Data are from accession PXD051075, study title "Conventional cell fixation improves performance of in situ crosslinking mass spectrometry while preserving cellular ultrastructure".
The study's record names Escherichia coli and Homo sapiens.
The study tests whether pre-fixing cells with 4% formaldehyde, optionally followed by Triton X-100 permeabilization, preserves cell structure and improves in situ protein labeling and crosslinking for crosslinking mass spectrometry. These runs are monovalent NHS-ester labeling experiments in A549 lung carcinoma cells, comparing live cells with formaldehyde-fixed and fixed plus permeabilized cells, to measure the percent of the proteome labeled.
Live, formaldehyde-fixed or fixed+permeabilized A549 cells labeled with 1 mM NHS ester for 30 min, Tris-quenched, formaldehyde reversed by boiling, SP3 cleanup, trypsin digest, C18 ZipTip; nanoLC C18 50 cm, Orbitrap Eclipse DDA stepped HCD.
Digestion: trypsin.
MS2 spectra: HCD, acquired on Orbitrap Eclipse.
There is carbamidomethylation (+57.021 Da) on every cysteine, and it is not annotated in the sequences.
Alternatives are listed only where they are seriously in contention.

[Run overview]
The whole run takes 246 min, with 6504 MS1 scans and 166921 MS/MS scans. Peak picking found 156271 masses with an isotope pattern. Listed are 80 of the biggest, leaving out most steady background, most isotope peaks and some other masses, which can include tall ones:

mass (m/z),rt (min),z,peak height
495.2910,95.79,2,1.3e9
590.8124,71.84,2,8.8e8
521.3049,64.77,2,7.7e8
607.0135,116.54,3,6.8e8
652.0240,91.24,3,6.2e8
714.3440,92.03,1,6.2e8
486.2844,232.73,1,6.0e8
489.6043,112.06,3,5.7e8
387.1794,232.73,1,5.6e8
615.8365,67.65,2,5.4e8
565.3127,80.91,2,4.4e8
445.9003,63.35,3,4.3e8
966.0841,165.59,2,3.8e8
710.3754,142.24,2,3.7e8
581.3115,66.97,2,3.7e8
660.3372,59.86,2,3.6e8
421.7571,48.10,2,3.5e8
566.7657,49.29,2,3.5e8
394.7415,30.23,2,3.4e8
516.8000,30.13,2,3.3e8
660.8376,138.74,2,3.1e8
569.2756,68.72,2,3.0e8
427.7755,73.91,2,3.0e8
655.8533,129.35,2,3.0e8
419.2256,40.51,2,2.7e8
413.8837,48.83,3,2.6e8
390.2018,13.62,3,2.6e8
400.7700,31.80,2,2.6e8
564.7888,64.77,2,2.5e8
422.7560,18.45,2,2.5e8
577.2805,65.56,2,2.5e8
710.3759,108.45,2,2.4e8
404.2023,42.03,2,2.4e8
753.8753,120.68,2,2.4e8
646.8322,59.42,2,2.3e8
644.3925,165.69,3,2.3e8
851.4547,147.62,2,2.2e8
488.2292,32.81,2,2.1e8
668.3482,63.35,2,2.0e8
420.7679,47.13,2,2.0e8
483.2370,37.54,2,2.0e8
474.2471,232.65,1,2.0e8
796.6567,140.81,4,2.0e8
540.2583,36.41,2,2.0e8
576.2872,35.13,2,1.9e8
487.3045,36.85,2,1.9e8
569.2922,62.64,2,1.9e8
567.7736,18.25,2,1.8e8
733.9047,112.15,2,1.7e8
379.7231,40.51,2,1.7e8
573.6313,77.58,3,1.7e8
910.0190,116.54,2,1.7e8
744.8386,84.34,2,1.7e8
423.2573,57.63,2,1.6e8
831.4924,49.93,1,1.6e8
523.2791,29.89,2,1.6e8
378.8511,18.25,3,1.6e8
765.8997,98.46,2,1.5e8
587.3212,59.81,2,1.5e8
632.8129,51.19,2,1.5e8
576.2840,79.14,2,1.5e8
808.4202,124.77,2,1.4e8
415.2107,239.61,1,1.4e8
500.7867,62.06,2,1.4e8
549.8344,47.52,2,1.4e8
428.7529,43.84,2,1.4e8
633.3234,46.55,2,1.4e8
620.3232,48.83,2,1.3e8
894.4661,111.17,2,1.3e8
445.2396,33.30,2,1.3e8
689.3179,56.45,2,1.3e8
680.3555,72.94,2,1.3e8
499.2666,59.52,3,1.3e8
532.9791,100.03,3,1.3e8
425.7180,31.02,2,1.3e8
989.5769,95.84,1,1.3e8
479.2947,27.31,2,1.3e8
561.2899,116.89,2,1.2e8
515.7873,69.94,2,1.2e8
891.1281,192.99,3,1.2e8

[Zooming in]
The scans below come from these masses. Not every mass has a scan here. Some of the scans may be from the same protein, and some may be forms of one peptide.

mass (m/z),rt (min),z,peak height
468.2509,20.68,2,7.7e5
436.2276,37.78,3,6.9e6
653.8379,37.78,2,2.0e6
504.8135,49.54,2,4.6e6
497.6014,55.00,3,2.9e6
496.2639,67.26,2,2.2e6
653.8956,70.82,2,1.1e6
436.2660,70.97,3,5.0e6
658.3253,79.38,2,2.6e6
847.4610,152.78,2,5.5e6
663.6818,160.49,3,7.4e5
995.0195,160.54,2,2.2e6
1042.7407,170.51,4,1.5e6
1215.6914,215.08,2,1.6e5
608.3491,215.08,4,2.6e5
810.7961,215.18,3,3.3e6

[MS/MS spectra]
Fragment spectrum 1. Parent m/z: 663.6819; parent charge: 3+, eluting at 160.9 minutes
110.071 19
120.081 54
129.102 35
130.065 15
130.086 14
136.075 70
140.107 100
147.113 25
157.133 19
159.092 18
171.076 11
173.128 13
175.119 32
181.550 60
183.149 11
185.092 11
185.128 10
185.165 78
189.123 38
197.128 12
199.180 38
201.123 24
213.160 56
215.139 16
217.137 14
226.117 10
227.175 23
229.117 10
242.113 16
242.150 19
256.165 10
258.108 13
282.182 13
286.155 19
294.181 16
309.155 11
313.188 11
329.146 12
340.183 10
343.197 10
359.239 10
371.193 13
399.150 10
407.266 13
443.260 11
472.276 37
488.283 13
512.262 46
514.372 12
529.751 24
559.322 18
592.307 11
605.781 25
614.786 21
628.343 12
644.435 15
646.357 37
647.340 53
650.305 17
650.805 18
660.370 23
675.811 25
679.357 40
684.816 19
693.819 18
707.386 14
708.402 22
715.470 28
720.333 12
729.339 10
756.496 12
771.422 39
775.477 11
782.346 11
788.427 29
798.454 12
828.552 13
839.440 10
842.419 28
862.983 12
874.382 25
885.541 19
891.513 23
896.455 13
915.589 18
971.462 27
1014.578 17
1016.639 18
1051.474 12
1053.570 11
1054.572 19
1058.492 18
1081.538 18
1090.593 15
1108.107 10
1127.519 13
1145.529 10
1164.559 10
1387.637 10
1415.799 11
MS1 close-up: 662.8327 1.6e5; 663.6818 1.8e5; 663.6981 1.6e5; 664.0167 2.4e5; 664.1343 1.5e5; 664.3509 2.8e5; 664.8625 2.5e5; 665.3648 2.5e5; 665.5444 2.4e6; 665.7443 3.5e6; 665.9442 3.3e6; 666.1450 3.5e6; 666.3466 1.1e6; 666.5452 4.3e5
Sequence: VLPPNWK(prop)YESSTASALVA - uncertain, 40%
Protein: Small ribosomal subunit protein uS15 (RPS13, P62277), if the peptide is right
Peak assignments: a2 185.165 | immonium Y 136.075 | b2 213.160 | y2 189.123 | b7 891.513 | b8 1054.572 | immonium W 159.092 | b6 707.386 | b4 407.266 | b9²⁺ 592.307

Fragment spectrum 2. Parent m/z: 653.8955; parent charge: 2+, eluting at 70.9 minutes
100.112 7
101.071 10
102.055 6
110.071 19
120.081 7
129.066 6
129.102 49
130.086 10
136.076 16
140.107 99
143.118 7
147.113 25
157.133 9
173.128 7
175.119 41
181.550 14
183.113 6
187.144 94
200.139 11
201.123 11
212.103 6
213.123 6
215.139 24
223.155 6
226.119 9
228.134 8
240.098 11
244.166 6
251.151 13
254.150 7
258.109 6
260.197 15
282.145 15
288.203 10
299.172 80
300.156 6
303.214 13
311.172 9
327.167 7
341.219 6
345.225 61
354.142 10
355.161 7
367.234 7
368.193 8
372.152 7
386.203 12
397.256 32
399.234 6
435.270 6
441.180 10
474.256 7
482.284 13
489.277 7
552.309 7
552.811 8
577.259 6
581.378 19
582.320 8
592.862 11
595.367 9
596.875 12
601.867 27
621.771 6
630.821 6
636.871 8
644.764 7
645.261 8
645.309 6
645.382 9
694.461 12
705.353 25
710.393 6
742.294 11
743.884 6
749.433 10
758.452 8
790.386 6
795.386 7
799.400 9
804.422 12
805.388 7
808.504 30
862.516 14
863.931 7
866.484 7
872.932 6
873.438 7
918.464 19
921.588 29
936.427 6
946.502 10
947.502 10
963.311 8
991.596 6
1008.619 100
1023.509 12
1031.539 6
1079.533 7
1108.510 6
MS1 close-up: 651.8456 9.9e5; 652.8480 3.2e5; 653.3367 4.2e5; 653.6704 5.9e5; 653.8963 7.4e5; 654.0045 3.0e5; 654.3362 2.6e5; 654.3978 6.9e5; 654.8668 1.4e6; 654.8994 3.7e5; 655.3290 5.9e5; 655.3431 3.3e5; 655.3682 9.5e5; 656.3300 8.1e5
Sequence: NK(prop)SLNLK(prop)HIK - probable, 90%
Protein: Spliceosome RNA helicase DDX39B (DDX39B, Q13838)
Peak assignments: y8 1008.619 | b2 299.172 | y1-H2O 129.102 | y3 397.256 | y6 808.504 | y7 921.588 | y1 147.113 | immonium H 110.071 | y4 581.378 | b2-NH3 282.145 | y2 260.197 | b3 386.203 | y9²⁺ 596.875 | y5 694.461 | y1-NH3 130.086 | prec-NH3²⁺ 645.382 | b3-H2O 368.193 | y8-NH3 991.596 | LNL internal 341.219 | LK(prop)H internal 435.270

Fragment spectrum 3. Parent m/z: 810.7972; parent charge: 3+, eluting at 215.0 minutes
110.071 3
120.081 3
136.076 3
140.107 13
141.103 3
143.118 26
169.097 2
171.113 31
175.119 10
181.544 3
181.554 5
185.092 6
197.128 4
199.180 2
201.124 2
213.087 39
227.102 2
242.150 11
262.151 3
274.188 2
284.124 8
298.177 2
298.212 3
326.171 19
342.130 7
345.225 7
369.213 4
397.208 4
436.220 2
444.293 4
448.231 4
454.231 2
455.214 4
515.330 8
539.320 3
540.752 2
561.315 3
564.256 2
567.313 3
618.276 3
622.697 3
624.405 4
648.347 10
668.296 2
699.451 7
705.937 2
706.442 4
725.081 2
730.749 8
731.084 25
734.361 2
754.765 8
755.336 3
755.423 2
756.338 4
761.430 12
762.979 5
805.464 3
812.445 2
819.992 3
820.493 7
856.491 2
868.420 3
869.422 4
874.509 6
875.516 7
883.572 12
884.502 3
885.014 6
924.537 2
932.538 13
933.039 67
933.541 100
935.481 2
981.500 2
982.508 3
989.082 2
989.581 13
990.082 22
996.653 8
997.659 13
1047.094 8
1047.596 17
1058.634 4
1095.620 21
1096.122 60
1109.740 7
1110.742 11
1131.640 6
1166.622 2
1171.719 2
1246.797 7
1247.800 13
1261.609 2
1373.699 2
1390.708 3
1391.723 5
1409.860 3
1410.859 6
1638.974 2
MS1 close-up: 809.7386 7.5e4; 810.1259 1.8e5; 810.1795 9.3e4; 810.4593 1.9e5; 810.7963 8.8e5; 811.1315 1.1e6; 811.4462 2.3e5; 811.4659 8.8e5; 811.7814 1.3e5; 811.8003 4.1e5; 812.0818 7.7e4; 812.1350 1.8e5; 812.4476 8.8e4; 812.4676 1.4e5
Sequence: GLAPDLPEDLYHLIK(prop)K(prop)AVAVR - probable, 90%
Protein: Small ribosomal subunit protein uS15 (RPS13, P62277)
Peak assignments: b2 171.113 | a2 143.118 | PDL internal 326.171 | y15²⁺ 932.538 | y7 883.572 | b3 242.150 | y1 175.119 | APD internal 284.124 | y8 996.653 | y5 515.330 | y9 1109.740 | y10 1246.797 | y6 699.451 | y3 345.225 | PED internal 342.130 | LAPD internal 397.208 | y4 444.293 | DLPE internal 455.214 | PEDLYH internal 755.336 | immonium H 110.071 | immonium Y 136.076 | a6 539.320 | PEDLY internal 618.276 | y11 1409.860 | b6 567.313 | y16²⁺ 989.082 | b5-H2O 436.220 | b5 454.231 | y2 274.188

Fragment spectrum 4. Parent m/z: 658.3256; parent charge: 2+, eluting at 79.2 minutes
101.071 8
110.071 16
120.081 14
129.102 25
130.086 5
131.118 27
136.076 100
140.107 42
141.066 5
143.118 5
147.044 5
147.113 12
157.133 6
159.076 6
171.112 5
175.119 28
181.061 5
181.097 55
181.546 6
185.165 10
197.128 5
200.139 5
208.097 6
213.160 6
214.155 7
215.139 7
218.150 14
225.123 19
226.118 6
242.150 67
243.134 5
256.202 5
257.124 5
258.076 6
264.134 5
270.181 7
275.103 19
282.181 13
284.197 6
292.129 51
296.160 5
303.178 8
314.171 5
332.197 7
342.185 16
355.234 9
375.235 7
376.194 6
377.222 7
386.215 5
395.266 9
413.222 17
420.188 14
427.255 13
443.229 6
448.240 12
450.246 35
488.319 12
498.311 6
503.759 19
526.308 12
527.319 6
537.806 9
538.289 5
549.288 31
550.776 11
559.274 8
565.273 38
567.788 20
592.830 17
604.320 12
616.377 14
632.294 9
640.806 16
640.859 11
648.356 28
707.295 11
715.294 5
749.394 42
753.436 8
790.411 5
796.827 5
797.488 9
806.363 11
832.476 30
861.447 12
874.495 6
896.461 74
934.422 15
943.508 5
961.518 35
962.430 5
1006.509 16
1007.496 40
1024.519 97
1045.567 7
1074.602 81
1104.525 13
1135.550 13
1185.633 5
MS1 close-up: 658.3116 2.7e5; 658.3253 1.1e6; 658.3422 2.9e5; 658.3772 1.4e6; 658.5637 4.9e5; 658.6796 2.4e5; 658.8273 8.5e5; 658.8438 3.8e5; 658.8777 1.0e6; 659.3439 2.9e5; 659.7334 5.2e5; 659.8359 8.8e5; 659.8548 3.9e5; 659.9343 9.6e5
Sequence: YQQFK(prop)DFQR - probable, 90%
Protein: Spliceosome RNA helicase DDX39B (DDX39B, Q13838) (or a close relative)
Peak assignments: immonium Y 136.076 | y7 1024.519 | y6 896.461 | b2 292.129 | y5 749.394 | y7-NH3 1007.496 | y4 565.273 | y3 450.246 | y1 175.119 | y8-H2O²⁺ 567.788 | b2-NH3 275.103 | y7-H2O²⁺ 503.759 | y7-H2O 1006.509 | b3 420.188 | immonium F 120.081 | y8-NH3 1135.550 | y2 303.178 | immonium Q 101.071 | b5²⁺ 376.194 | a2 264.134

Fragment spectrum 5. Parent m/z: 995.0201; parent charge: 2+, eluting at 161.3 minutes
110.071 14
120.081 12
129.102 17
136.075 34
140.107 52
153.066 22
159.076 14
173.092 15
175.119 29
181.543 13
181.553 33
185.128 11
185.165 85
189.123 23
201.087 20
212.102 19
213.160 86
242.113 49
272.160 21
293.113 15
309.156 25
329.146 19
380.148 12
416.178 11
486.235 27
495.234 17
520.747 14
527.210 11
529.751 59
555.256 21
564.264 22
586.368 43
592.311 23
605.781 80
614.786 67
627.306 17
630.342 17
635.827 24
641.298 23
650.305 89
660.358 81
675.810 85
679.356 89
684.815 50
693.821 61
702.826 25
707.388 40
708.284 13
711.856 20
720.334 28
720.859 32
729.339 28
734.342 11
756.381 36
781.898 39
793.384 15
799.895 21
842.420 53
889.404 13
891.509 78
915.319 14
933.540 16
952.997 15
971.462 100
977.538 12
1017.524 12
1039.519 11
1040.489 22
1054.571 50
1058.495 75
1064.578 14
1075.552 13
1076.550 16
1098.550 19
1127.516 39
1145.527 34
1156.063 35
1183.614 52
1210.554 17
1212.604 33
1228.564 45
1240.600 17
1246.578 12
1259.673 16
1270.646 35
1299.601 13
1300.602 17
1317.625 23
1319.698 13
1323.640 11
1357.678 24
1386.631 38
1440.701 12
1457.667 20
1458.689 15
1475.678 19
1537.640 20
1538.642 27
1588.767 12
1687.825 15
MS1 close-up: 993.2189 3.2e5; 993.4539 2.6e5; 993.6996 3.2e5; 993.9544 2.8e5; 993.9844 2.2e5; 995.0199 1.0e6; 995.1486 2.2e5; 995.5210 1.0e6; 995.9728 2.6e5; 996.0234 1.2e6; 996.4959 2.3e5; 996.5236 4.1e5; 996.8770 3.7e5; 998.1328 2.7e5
Sequence: VLPPNWK(prop)YESSTASALVA - probable, 85%
Protein: Small ribosomal subunit protein uS15 (RPS13, P62277)
Peak assignments: PPNWK(prop) internal 679.356 | b2 213.160 | a2 185.165 | b7 891.509 | PPNWK(prop)Y internal 842.420 | b9 1183.614 | b8 1054.571 | b6 707.388 | b13-H2O²⁺ 756.381 | b10 1270.646 | immonium Y 136.075 | b12-H2O²⁺ 720.859 | PPN internal 309.156 | b10²⁺ 635.827 | b11 1357.678 | y2 189.123 | b9²⁺ 592.311 | K(prop)YES internal 564.264 | SAL internal 272.160 | b14-H2O²⁺ 799.895 | PPNW internal 495.234 | b15 1687.825 | YES internal 380.148

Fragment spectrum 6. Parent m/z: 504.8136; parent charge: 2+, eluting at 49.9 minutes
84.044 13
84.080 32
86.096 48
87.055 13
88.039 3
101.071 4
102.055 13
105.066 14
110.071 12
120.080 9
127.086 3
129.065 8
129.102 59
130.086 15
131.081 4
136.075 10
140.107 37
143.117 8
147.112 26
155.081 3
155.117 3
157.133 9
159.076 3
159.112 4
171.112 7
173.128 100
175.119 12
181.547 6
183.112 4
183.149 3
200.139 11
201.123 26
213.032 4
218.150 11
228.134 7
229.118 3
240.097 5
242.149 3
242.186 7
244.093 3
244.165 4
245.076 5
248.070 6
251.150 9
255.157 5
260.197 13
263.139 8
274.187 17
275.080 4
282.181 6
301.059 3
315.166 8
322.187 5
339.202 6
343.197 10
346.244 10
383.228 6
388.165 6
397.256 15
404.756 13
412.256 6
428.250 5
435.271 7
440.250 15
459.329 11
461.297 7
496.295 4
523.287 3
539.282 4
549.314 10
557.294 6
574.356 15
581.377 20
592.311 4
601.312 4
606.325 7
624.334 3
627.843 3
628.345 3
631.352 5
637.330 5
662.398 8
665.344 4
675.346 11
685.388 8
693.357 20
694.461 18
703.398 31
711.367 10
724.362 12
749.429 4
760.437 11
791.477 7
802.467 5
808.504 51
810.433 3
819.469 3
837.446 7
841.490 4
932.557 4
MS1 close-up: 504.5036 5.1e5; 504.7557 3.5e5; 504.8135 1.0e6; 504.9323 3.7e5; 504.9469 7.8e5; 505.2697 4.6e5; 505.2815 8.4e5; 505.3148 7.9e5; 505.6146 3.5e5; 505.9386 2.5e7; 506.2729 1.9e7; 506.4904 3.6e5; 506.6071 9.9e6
Compared with scan 2, the neutral mass is about 298.16 Da lighter. The peaks in common include that scan's y1, y2, y3, y4, y5 and y6.
Sequence: SLNLK(prop)HIK - probable, 90%
Protein: Spliceosome RNA helicase DDX39B (DDX39B, Q13838)
Peak assignments: a2 173.128 | y1-H2O 129.102 | y6 808.504 | immonium L/I 86.096 | immonium K-NH3 84.080 | b2 201.123 | y1 147.112 | y4 581.377 | y5 694.461 | y1-NH3 130.086 | y3 397.256 | immonium N 87.055 | y2 260.197 | y6²⁺ 404.756 | immonium H 110.071 | NLK(prop)H internal 549.314 | b3 315.166 | y2-H2O 242.186 | LK(prop)H internal 435.271 | y7²⁺ 461.297 | y6-NH3 791.477 | NLK(prop) internal 412.256 | b4 428.250 | b6 749.429 | b2-H2O 183.112

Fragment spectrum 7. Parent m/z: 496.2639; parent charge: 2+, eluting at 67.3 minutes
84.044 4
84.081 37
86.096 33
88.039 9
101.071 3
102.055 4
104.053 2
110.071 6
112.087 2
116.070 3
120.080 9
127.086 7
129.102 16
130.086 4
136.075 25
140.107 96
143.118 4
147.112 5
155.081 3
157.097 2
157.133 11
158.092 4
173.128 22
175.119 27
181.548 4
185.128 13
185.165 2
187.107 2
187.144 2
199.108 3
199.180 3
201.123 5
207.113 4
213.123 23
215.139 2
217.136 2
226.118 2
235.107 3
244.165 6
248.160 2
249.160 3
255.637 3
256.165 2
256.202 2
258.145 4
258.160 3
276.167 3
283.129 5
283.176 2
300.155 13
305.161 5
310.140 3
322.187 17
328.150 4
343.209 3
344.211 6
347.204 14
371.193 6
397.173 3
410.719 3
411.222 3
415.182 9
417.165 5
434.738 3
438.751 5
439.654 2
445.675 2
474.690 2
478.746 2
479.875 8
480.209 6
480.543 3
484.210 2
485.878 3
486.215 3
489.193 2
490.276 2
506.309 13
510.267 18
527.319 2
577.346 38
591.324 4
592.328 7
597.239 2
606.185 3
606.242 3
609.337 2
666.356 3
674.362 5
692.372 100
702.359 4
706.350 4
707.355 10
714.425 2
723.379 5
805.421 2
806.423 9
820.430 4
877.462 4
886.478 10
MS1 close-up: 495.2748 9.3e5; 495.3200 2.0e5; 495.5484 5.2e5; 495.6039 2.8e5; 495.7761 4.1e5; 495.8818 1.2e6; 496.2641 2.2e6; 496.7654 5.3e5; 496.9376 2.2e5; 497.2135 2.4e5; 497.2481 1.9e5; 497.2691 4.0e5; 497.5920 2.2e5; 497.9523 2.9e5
Sequence: DK(prop)DAK(prop)FR - probable, 90%
Protein: Small ribosomal subunit protein uS15 (RPS13, P62277)
Peak assignments: y5 692.372 | y4 577.346 | y1 175.119 | y2 322.187 | b2 300.155 | y3 506.309 | immonium F 120.080 | b3 415.182 | a1 88.039 | K(prop)DA internal 371.193 | b2-NH3 283.129 | y6²⁺ 438.751 | y2-NH3 305.161 | y5-H2O 674.362 | y1-NH3 158.092 | b3-H2O 397.173 | b4 486.215 | immonium R-NH3 112.087

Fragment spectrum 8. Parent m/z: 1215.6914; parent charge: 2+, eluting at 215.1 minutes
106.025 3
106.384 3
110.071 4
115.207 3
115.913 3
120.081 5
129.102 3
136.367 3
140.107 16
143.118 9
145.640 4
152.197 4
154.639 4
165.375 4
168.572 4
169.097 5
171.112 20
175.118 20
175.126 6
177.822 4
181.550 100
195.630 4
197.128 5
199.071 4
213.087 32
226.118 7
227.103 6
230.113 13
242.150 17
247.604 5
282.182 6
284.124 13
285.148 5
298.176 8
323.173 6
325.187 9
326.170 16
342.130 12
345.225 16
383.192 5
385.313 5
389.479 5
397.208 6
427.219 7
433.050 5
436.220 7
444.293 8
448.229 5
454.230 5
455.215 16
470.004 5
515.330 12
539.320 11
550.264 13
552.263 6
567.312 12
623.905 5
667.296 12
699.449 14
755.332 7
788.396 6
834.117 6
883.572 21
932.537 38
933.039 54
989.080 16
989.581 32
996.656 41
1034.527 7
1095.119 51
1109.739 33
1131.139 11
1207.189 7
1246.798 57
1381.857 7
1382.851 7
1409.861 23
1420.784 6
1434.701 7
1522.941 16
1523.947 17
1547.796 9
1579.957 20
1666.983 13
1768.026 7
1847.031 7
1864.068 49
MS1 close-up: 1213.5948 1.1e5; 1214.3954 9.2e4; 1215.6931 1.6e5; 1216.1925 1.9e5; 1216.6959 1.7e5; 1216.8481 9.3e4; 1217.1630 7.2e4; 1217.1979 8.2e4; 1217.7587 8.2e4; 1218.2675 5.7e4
The same neutral mass as scan 3, at another charge and at about the same time. Shared peaks include scan 3's y6, y7, y8, y9, y10, y11, y15²⁺ and y16²⁺.
Sequence: GLAPDLPEDLYHLIK(prop)K(prop)AVAVR - probable, 90%
Protein: Small ribosomal subunit protein uS15 (RPS13, P62277)
Peak assignments: y10 1246.798 | y15²⁺ isotope 933.039 | y18²⁺ 1095.119 | y15 1864.068 | y8 996.656 | y15²⁺ 932.537 | y9 1109.739 | PD internal 213.087 | y16²⁺ isotope 989.581 | y11 1409.861 | y7 883.572 | y1 175.118 | b2 171.112 | y12 isotope 1523.947 | b3 242.150 | DLPE internal 455.215 | y16²⁺ 989.080 | y3 345.225 | y12 1522.941 | PDL internal 326.170 | y6 699.449 | APD internal 284.124 | y5 515.330 | PED internal 342.130 | b6 567.312 | PDLPED internal 667.296 | a6 539.320 | a2 143.118 | b14 1547.796 | y4 444.293 | y15-NH3 1847.031 | b5-H2O 436.220 | PEDLYH internal 755.332 | LAPD internal 397.208 | PDLPE internal 552.263 | LAP internal 282.182 | PE internal 227.103 | y10²⁺ 623.905 | b5 454.230 | AP internal 169.097 | immonium H 110.071

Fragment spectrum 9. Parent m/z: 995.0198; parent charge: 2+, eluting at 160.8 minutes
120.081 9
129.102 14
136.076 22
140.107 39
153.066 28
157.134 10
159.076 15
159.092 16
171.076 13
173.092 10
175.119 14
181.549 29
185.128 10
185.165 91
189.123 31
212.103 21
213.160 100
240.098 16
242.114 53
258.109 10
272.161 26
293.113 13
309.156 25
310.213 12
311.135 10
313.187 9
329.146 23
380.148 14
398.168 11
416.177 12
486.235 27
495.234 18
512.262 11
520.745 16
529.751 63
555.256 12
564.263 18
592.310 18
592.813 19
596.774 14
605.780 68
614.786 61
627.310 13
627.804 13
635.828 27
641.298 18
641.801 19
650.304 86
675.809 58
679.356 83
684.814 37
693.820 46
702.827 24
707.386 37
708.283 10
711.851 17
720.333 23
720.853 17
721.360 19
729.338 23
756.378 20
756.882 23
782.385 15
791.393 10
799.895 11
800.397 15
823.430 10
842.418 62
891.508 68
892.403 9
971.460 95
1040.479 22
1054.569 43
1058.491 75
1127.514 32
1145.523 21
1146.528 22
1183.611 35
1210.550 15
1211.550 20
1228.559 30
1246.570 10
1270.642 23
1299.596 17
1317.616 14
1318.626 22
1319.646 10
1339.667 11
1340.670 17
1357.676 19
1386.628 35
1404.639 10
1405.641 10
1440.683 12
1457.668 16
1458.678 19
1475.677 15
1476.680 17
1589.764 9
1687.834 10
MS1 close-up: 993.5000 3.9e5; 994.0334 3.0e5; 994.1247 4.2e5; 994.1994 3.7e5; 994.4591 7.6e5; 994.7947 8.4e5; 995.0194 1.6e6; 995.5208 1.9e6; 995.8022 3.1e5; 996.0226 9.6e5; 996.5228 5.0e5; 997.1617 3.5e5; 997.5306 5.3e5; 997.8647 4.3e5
Same precursor as scan 5. Recurring here: that scan's b8, b9, b9²⁺, b10, b10²⁺, b11, b15 and y2.
Sequence: VLPPNWK(prop)YESSTASALVA - probable, 90%
Protein: Small ribosomal subunit protein uS15 (RPS13, P62277)
Peak assignments: b2 213.160 | a2 185.165 | PPNWK(prop) internal 679.356 | b7 891.508 | PPNWK(prop)Y internal 842.418 | b8 1054.569 | b6 707.386 | b9 1183.611 | y2 189.123 | b10²⁺ 635.828 | SAL internal 272.161 | PPN internal 309.156 | b10 1270.642 | b13-H2O²⁺ isotope 756.882 | immonium Y 136.076 | b13-H2O²⁺ 756.378 | b11 1357.676 | b12-NH3²⁺ 721.360 | b9²⁺ isotope 592.813 | b9²⁺ 592.310 | PPNW internal 495.234 | K(prop)YES internal 564.263 | b11-H2O isotope 1340.670 | immonium W 159.092 | b14-H2O²⁺ isotope 800.397 | YES internal 380.148 | b10-NH3²⁺ 627.310 | b3 310.213 | b14-H2O²⁺ 799.895 | b11-H2O 1339.667 | b15 1687.834

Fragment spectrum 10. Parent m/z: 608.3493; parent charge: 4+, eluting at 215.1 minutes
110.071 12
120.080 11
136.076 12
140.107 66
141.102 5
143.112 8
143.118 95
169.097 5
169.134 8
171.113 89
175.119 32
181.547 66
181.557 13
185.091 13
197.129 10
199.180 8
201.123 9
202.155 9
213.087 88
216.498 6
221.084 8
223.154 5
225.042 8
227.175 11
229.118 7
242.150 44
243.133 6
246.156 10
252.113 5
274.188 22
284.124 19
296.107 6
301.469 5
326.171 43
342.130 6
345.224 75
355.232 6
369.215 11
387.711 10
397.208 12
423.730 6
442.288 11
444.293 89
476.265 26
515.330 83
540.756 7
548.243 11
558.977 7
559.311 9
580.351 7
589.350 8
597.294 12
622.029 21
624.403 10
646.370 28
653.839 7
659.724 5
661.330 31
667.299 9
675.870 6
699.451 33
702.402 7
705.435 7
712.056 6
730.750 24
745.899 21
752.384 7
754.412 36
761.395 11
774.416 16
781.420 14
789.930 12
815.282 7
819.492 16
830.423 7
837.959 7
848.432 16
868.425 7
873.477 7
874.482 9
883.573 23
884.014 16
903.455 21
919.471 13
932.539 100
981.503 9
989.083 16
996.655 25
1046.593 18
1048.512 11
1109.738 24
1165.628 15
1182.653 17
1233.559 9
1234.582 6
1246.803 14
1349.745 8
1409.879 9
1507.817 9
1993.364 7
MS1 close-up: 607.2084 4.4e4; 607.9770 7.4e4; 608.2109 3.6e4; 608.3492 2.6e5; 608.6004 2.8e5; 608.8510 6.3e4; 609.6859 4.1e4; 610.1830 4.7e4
Same neutral mass as scan 8, in a different charge state and at about the same time. The peaks in common include scan 8's y5, y6, y7, y8, y9, y10, y15²⁺ and y16²⁺.
Sequence: GLAPDLPEDLYHLIK(prop)K(prop)AVAVR - probable, 90%
Protein: Small ribosomal subunit protein uS15 (RPS13, P62277)
Peak assignments: y15²⁺ 932.539 | a2 143.118 | b2 171.113 | y4 444.293 | PD internal 213.087 | y5 515.330 | y3 345.224 | b3 242.150 | PDL internal 326.171 | y6 699.451 | y1 175.119 | b12²⁺ 661.330 | y8 996.655 | y9 1109.738 | y7 883.573 | y2 274.188 | y15³⁺ 622.029 | APD internal 284.124 | y17²⁺ 1046.593 | y13²⁺ 819.492 | b14²⁺ 774.416 | y14²⁺ 884.014 | y16²⁺ 989.083 | y10 1246.803 | PD-CO internal 185.091 | immonium H 110.071 | immonium Y 136.076 | LAPD internal 397.208 | y7²⁺ 442.288 | LI internal 227.175 | DL-CO internal 201.123 | LI-CO internal 199.180 | DL internal 229.118 | y11²⁺ 705.435 | PED internal 342.130 | K(prop)AV internal 355.232 | y16³⁺ 659.724 | AP-CO internal 141.102 | AP internal 169.097

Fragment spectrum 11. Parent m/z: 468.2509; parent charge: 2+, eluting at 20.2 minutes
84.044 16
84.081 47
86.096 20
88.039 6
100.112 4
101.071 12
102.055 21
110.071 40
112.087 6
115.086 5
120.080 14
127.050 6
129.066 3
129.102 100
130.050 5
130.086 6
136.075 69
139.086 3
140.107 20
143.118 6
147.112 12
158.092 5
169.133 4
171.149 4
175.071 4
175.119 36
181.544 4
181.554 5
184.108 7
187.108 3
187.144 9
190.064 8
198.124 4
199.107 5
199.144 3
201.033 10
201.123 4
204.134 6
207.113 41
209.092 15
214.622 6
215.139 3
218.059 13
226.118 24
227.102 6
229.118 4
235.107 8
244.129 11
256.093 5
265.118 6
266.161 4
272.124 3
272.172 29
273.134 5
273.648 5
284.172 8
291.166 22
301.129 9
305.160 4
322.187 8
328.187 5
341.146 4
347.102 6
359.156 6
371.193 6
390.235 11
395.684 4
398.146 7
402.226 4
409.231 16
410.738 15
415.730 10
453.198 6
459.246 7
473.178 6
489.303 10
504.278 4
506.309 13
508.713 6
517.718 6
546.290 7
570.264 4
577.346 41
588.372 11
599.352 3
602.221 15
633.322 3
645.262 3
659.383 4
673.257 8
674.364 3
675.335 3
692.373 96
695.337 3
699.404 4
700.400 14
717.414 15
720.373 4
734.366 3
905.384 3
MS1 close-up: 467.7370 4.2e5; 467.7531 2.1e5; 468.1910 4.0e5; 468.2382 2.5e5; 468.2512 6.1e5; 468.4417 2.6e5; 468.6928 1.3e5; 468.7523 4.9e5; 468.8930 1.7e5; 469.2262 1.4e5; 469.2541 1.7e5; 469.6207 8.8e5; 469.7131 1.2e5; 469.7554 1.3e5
Compared with scan 7, the neutral mass is about 56.03 Da lighter. The peaks in common include that scan's y1, y2, y3, y4 and y5. Shifted by that mass, divided by the ion's charge: scan 7's b2 to 244.129, b3 to 359.156, y6²⁺ to 410.738.
Sequence: DKDAK(prop)FR - probable, 90%
Protein: Small ribosomal subunit protein uS15 (RPS13, P62277)
Peak assignments: y5 692.373 | immonium K-NH3 84.081 | y4 577.346 | y1 175.119 | b2-H2O 226.118 | y6²⁺ 410.738 | immonium F 120.080 | y3 506.309 | b2 244.129 | y2 322.187 | prec-H2O²⁺ 459.246 | DAK(prop) internal 371.193 | b2-NH3 227.102 | a1 88.039 | b3 359.156 | immonium R-NH3 112.087 | y1-NH3 158.092 | b3-H2O 341.146 | y6-NH3²⁺ 402.226 | y2-NH3 305.160 | y5-H2O 674.364

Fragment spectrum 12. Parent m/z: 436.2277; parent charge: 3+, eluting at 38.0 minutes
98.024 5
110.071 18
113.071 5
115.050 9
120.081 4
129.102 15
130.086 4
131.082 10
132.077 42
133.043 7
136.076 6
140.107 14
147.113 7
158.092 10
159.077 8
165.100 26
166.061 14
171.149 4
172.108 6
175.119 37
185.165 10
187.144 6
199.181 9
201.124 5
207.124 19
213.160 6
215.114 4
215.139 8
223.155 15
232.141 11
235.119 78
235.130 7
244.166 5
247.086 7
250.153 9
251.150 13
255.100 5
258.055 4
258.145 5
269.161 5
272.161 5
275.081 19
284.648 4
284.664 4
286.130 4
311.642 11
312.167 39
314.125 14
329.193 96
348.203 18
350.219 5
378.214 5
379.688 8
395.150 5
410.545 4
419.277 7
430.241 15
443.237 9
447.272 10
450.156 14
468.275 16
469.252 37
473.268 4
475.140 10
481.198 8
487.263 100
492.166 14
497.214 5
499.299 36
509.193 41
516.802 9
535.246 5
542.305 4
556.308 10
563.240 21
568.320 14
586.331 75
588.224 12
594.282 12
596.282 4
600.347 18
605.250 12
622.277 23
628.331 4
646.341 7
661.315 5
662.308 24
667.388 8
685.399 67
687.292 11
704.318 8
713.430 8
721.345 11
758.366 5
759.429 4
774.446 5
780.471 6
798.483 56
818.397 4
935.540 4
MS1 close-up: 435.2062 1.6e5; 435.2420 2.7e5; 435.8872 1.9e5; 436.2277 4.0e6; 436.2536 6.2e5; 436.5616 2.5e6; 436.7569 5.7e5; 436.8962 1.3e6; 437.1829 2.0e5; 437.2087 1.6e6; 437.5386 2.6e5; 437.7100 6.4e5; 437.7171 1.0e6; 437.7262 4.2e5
Sequence: NCPHIVVGTPGR - secure, 99%
Protein: Spliceosome RNA helicase DDX39B (DDX39B, Q13838)
Peak assignments: y5 487.263 | y3 329.193 | PH internal 235.119 | y6 586.331 | y7 685.399 | y8 798.483 | b4 509.193 | y3-NH3 312.167 | y5-H2O 469.252 | y1 175.119 | y3²⁺ 165.100 | b5 622.277 | PH-CO internal 207.124 | b2 275.081 | immonium H 110.071 | PHI internal 348.203 | y9²⁺ 468.275 | HI-CO internal 223.155 | y4 430.241 | b4-NH3 492.166 | y6-H2O 568.320 | HI internal 251.150 | a5 594.282 | b5-NH3 605.250 | b5²⁺ 311.642 | y2 232.141 | b6 721.345 | y1-NH3 158.092 | PHIV internal 447.272 | IV-CO internal 185.165 | y10²⁺ 516.802 | b6-NH3 704.318 | y7-H2O 667.388 | a4 481.198 | immonium C(cam) 133.043 | a2 247.086 | y5-H2O²⁺ 235.130 | IV internal 213.160 | y8-H2O 780.471 | VGT internal 258.145 | CPH internal 395.150 | b4²⁺ 255.100 | HIV internal 350.219 | y2-NH3 215.114 | y9 935.540 | y6-H2O²⁺ 284.664 | b2-NH3 258.055
Apparently also in the isolation window: SAITPGGLR/2 at m/z 436.25, with b2 159.077 | b3 272.161 | y5 499.299 | y6 600.347 | y7 713.430

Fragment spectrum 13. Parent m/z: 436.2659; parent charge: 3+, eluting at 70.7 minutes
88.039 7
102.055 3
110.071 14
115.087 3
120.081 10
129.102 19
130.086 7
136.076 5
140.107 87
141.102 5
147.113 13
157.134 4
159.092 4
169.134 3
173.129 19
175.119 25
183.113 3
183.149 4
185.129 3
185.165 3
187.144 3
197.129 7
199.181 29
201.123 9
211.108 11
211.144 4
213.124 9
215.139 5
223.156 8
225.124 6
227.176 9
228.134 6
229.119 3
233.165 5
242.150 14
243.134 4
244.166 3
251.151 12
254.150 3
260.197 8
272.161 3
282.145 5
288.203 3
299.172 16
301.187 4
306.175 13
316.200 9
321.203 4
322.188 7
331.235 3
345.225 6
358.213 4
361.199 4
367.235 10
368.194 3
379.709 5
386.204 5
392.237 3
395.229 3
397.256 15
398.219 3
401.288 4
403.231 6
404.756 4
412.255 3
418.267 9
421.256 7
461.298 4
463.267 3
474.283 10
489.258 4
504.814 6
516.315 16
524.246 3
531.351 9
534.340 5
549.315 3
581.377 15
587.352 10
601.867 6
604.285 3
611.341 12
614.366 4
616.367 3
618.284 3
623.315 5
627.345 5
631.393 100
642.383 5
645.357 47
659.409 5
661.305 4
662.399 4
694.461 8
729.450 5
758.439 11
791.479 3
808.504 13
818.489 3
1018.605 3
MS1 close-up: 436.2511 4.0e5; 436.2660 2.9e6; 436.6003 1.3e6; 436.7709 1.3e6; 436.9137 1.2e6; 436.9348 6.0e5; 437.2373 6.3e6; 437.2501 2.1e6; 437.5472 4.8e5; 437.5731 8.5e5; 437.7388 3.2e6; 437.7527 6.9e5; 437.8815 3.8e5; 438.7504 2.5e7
Same neutral mass as scan 2, in a different charge state and at about the same time. Shared peaks include that scan's b2, b3, y1, y2, y3, y4, y5 and y6.
Sequence: NK(prop)SLNLK(prop)HIK - probable, 90%
Protein: Spliceosome RNA helicase DDX39B (DDX39B, Q13838)
Peak assignments: y1-H2O 129.102 | b2 299.172 | y4 581.377 | y3 397.256 | immonium H 110.071 | y6 808.504 | y1 147.113 | y5 694.461 | y2 260.197 | y1-NH3 130.086 | y8²⁺ 504.814 | b2-NH3 282.145 | b3 386.204 | y6²⁺ 404.756 | y7²⁺ 461.298 | a3 358.213 | b3-H2O 368.194 | y6-NH3 791.479

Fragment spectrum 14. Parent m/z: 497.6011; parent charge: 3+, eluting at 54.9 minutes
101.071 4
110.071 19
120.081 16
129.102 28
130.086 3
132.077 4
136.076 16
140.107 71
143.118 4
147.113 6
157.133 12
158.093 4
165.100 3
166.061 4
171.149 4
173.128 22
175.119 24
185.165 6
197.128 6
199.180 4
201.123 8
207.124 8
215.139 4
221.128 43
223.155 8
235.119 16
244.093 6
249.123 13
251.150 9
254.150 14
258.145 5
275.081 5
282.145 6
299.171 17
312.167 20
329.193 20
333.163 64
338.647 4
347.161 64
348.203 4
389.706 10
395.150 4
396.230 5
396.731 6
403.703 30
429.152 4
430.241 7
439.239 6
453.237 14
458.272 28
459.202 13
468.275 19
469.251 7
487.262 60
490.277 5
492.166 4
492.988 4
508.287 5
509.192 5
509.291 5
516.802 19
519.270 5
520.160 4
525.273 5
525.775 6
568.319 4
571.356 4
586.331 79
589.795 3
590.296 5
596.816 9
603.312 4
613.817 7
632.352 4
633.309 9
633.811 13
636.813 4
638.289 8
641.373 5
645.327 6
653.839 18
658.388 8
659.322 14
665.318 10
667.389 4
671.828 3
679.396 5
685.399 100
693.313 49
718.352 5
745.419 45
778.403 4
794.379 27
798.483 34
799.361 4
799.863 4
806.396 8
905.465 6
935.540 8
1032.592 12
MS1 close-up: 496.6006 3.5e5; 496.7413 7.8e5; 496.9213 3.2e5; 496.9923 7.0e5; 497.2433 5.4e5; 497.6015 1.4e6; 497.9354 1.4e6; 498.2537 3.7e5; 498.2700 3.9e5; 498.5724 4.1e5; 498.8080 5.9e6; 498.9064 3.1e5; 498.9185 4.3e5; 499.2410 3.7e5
Relative to scan 12, the neutral mass is about 184.12 Da heavier. Recurring here: scan 12's y4, y5, y6, y7, y8, y9, y9²⁺ and y10²⁺. Shifted by that mass, divided by the ion's charge: that scan's b2 to 459.202 (b3 here), b4 to 693.313 (b5 here), b4²⁺ to 347.161 (b5²⁺ here), b5 to 806.396 (b6 here), b5²⁺ to 403.703 (b6²⁺ here).
Sequence: K(prop)NCPHIVVGTPGR - favoured, 70%; or (prop)-KNCPHIVVGTPGR - outside chance, 20%
The fragments leave the site open.
Protein: Spliceosome RNA helicase DDX39B (DDX39B, Q13838)
Peak assignments (top candidate): y7 685.399 | y6 586.331 | b5²⁺ 347.161 | y5 487.262 | b5 693.313 | y8 798.483 | b6²⁺ 403.703 | y1 175.119 | y3 329.193 | y3-NH3 312.167 | y9²⁺ 468.275 | y10²⁺ 516.802 | immonium H 110.071 | y12²⁺ 653.839 | b2 299.171 | PH internal 235.119 | b7²⁺ 453.237 | b3 459.202 | a1 157.133 | y10 1032.592 | a5 665.318 | y11²⁺ 596.816 | HI internal 251.150 | b6 806.396 | HI-CO internal 223.155 | PH-CO internal 207.124 | y9 935.540 | y4 430.241 | y5-H2O 469.251 | b7 905.465 | y12-NH3²⁺ 645.327 | b2-NH3 282.145 | y10-NH3²⁺ 508.287 | VGT internal 258.145 | NC internal 275.081 | NCPH internal 509.192 | CPH internal 395.150 | PHI internal 348.203 | a6 778.403 | y7-H2O 667.389 | y1-NH3 158.093 | y6-H2O 568.319 | b5-NH3²⁺ 338.647 | y3²⁺ 165.100

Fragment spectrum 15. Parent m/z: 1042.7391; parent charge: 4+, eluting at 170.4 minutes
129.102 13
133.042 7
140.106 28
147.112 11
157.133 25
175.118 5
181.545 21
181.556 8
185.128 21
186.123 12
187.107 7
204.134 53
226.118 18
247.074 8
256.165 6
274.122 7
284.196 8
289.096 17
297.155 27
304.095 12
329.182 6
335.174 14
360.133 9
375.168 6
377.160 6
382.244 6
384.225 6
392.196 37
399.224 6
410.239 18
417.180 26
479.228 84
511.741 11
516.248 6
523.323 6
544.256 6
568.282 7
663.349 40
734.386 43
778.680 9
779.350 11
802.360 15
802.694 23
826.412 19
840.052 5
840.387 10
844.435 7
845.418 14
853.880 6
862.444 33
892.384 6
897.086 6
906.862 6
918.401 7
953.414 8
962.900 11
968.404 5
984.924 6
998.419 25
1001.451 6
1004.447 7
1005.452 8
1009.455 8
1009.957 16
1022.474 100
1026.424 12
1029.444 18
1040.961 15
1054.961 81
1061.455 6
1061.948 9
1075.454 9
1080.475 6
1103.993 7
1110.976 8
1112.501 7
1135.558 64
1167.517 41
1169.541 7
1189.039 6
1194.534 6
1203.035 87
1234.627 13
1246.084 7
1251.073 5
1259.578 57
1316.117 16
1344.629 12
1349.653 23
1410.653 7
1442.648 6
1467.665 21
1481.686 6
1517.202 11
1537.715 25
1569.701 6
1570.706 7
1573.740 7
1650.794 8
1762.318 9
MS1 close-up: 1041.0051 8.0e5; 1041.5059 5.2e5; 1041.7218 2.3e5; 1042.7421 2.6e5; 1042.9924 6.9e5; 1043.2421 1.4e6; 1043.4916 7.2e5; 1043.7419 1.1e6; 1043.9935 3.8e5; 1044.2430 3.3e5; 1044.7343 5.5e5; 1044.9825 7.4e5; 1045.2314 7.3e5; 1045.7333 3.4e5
Sequence: AIVDCGFEHPSEVQHECIPQAILGMDVLCQAK(prop)SGMGK - probable, 90%
Protein: Spliceosome RNA helicase DDX39B (DDX39B, Q13838) (or a close relative)
Peak assignments: y9 1022.474 | b21²⁺ 1203.035 | y5 479.228 | b18²⁺ 1054.961 | y10 1135.558 | b22²⁺ 1259.578 | y2 204.134 | y7 734.386 | b20²⁺ 1167.517 | y6 663.349 | y4 392.196 | y8 862.444 | PQA internal 297.155 | LGMD internal 417.180 | b17²⁺ 998.419 | y14 1537.715 | a2 157.133 | b21³⁺ isotope 802.694 | y12 1349.653 | b26²⁺ 1467.665 | b2 185.128 | PQ internal 226.118 | IPQA internal 410.239 | b9 1029.444 | CQ internal 289.096 | b23²⁺ 1316.117 | b21³⁺ 802.360 | y8-NH3 845.418 | y3 335.174 | y1-H2O 129.102 | y11 1234.627 | y2-H2O 186.123 | b24²⁺ 1344.629 | GMD internal 304.095 | y9²⁺ 511.741 | b27²⁺ 1517.202 | y1 147.112 | b22³⁺ isotope 840.387 | b20³⁺ 778.680 | CQA internal 360.133 | b3 284.196 | y15 1650.794 | y9-NH3 1005.452 | MD internal 247.074 | b16²⁺ 918.401 | b14 isotope 1570.706 | immonium C(cam) 133.042 | CI internal 274.122 | y8-H2O 844.435 | y10²⁺ 568.282 | y2-NH3 187.107 | b28²⁺ 1573.740 | PQAIL internal 523.323 | b14 1569.701 | CQAK(prop) internal 544.256 | K(prop)SG internal 329.182 | b8 892.384 | b15²⁺ 853.880 | y4-NH3 375.168 | QAK(prop) internal 384.225 | AK(prop) internal 256.165 | b4 399.224 | a9 1001.451 | b22³⁺ 840.052 | b22-NH3²⁺ 1251.073

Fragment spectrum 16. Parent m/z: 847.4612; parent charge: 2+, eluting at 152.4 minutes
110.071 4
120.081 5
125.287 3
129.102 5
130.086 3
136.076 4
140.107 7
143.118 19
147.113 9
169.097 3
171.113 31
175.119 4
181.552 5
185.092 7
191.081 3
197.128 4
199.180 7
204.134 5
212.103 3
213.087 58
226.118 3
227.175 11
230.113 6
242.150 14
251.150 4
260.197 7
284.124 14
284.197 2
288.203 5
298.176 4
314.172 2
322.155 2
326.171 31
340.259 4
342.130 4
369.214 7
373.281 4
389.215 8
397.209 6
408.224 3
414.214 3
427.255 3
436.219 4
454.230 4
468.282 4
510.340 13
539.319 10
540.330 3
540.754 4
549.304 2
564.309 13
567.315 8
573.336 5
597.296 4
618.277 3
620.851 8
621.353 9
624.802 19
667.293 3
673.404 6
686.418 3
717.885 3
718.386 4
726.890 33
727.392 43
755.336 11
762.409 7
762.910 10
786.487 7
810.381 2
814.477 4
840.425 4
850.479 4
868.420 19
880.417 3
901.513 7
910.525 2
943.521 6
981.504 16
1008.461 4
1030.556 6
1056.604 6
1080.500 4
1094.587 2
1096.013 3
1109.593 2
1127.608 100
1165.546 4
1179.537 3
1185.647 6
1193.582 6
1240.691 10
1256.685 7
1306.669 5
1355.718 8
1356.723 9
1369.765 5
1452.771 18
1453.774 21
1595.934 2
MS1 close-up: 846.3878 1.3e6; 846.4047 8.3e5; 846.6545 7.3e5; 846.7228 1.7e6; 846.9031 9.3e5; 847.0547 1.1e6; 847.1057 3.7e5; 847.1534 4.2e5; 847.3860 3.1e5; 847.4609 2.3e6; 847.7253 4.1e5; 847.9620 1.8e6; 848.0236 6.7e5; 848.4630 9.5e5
Compared with scan 10, this peptide measures about 736.46 Da lighter. Shared peaks include that scan's b2 and b3. Shifted by that mass, divided by the ion's charge: scan 10's y7 to 147.113 (y1 here), y8 to 260.197 (y2 here), y9 to 373.281 (y3 here), y10 to 510.340 (y4 here), y15²⁺ to 564.309 (y9²⁺ here).
Sequence: GLAPDLPEDLYHLIK - secure, 99%
Protein: Small ribosomal subunit protein uS15 (RPS13, P62277)
Peak assignments: y9 1127.608 | PD internal 213.087 | y12²⁺ isotope 727.392 | y12²⁺ 726.890 | b2 171.113 | PDL internal 326.171 | y12 isotope 1453.774 | a2 143.118 | y12 1452.771 | b3 242.150 | APD internal 284.124 | y4 510.340 | y9²⁺ 564.309 | LI internal 227.175 | PEDLYH internal 755.336 | y10 1240.691 | a6 539.319 | y13²⁺ isotope 762.910 | y10²⁺ isotope 621.353 | y11 isotope 1356.723 | y1 147.113 | b6 567.315 | y10²⁺ 620.851 | y11 1355.718 | y13²⁺ 762.409 | y6 786.487 | LI-CO internal 199.180 | y7 901.513 | y2 260.197 | PD-CO internal 185.092 | LAPD internal 397.209 | y8 1030.556 | y5 673.404 | y1-H2O 129.102 | immonium Y 136.076 | b5-H2O 436.219 | y3 373.281 | y12-H2O²⁺ isotope 718.386 | immonium H 110.071 | b5 454.230 | PED internal 342.130 | HL internal 251.150 | LYH internal 414.214 | PEDLY internal 618.277 | y12-H2O²⁺ 717.885 | PDLPED internal 667.293 | y1-NH3 130.086 | AP internal 169.097 | y9-H2O 1109.593 | b6-H2O 549.304

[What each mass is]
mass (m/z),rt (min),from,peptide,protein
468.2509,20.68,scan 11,DKDAK(prop)FR,RPS13
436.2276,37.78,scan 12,NCPHIVVGTPGR,DDX39B
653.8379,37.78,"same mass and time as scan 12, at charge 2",NCPHIVVGTPGR,DDX39B
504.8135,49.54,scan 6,SLNLK(prop)HIK,DDX39B
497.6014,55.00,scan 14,K(prop)NCPHIVVGTPGR (site uncertain),DDX39B
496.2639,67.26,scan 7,DK(prop)DAK(prop)FR,RPS13
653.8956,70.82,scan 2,NK(prop)SLNLK(prop)HIK,DDX39B
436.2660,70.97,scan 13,NK(prop)SLNLK(prop)HIK,DDX39B
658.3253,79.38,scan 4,YQQFK(prop)DFQR,DDX39B (or a close relative)
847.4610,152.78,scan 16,GLAPDLPEDLYHLIK,RPS13
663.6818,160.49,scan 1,VLPPNWK(prop)YESSTASALVA (only a guess),"RPS13, if the peptide is right"
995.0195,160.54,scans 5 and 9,VLPPNWK(prop)YESSTASALVA,RPS13
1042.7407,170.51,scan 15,AIVDCGFEHPSEVQHECIPQAILGMDVLCQAK(prop)SGMGK,DDX39B (or a close relative)
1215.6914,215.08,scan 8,GLAPDLPEDLYHLIK(prop)K(prop)AVAVR,RPS13
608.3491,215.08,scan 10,GLAPDLPEDLYHLIK(prop)K(prop)AVAVR,RPS13
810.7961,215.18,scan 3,GLAPDLPEDLYHLIK(prop)K(prop)AVAVR,RPS13

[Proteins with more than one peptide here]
- Scans 2, 4, 6, 12, 13, 14 and 15: 6 peptides of Spliceosome RNA helicase DDX39B (DDX39B, Q13838). These scans cover residues 59-95, 163-175, 182-191 and 330-338 of its 428 residues. 2 of the peptides could also come from a close relative.
- Scans 3, 5, 7, 8, 9, 10, 11 and 16: 4 peptides of Small ribosomal subunit protein uS15 (RPS13, P62277). These scans cover residues 79-99, 108-114 and 134-151 of its 151 residues. Scan 1 may belong here too.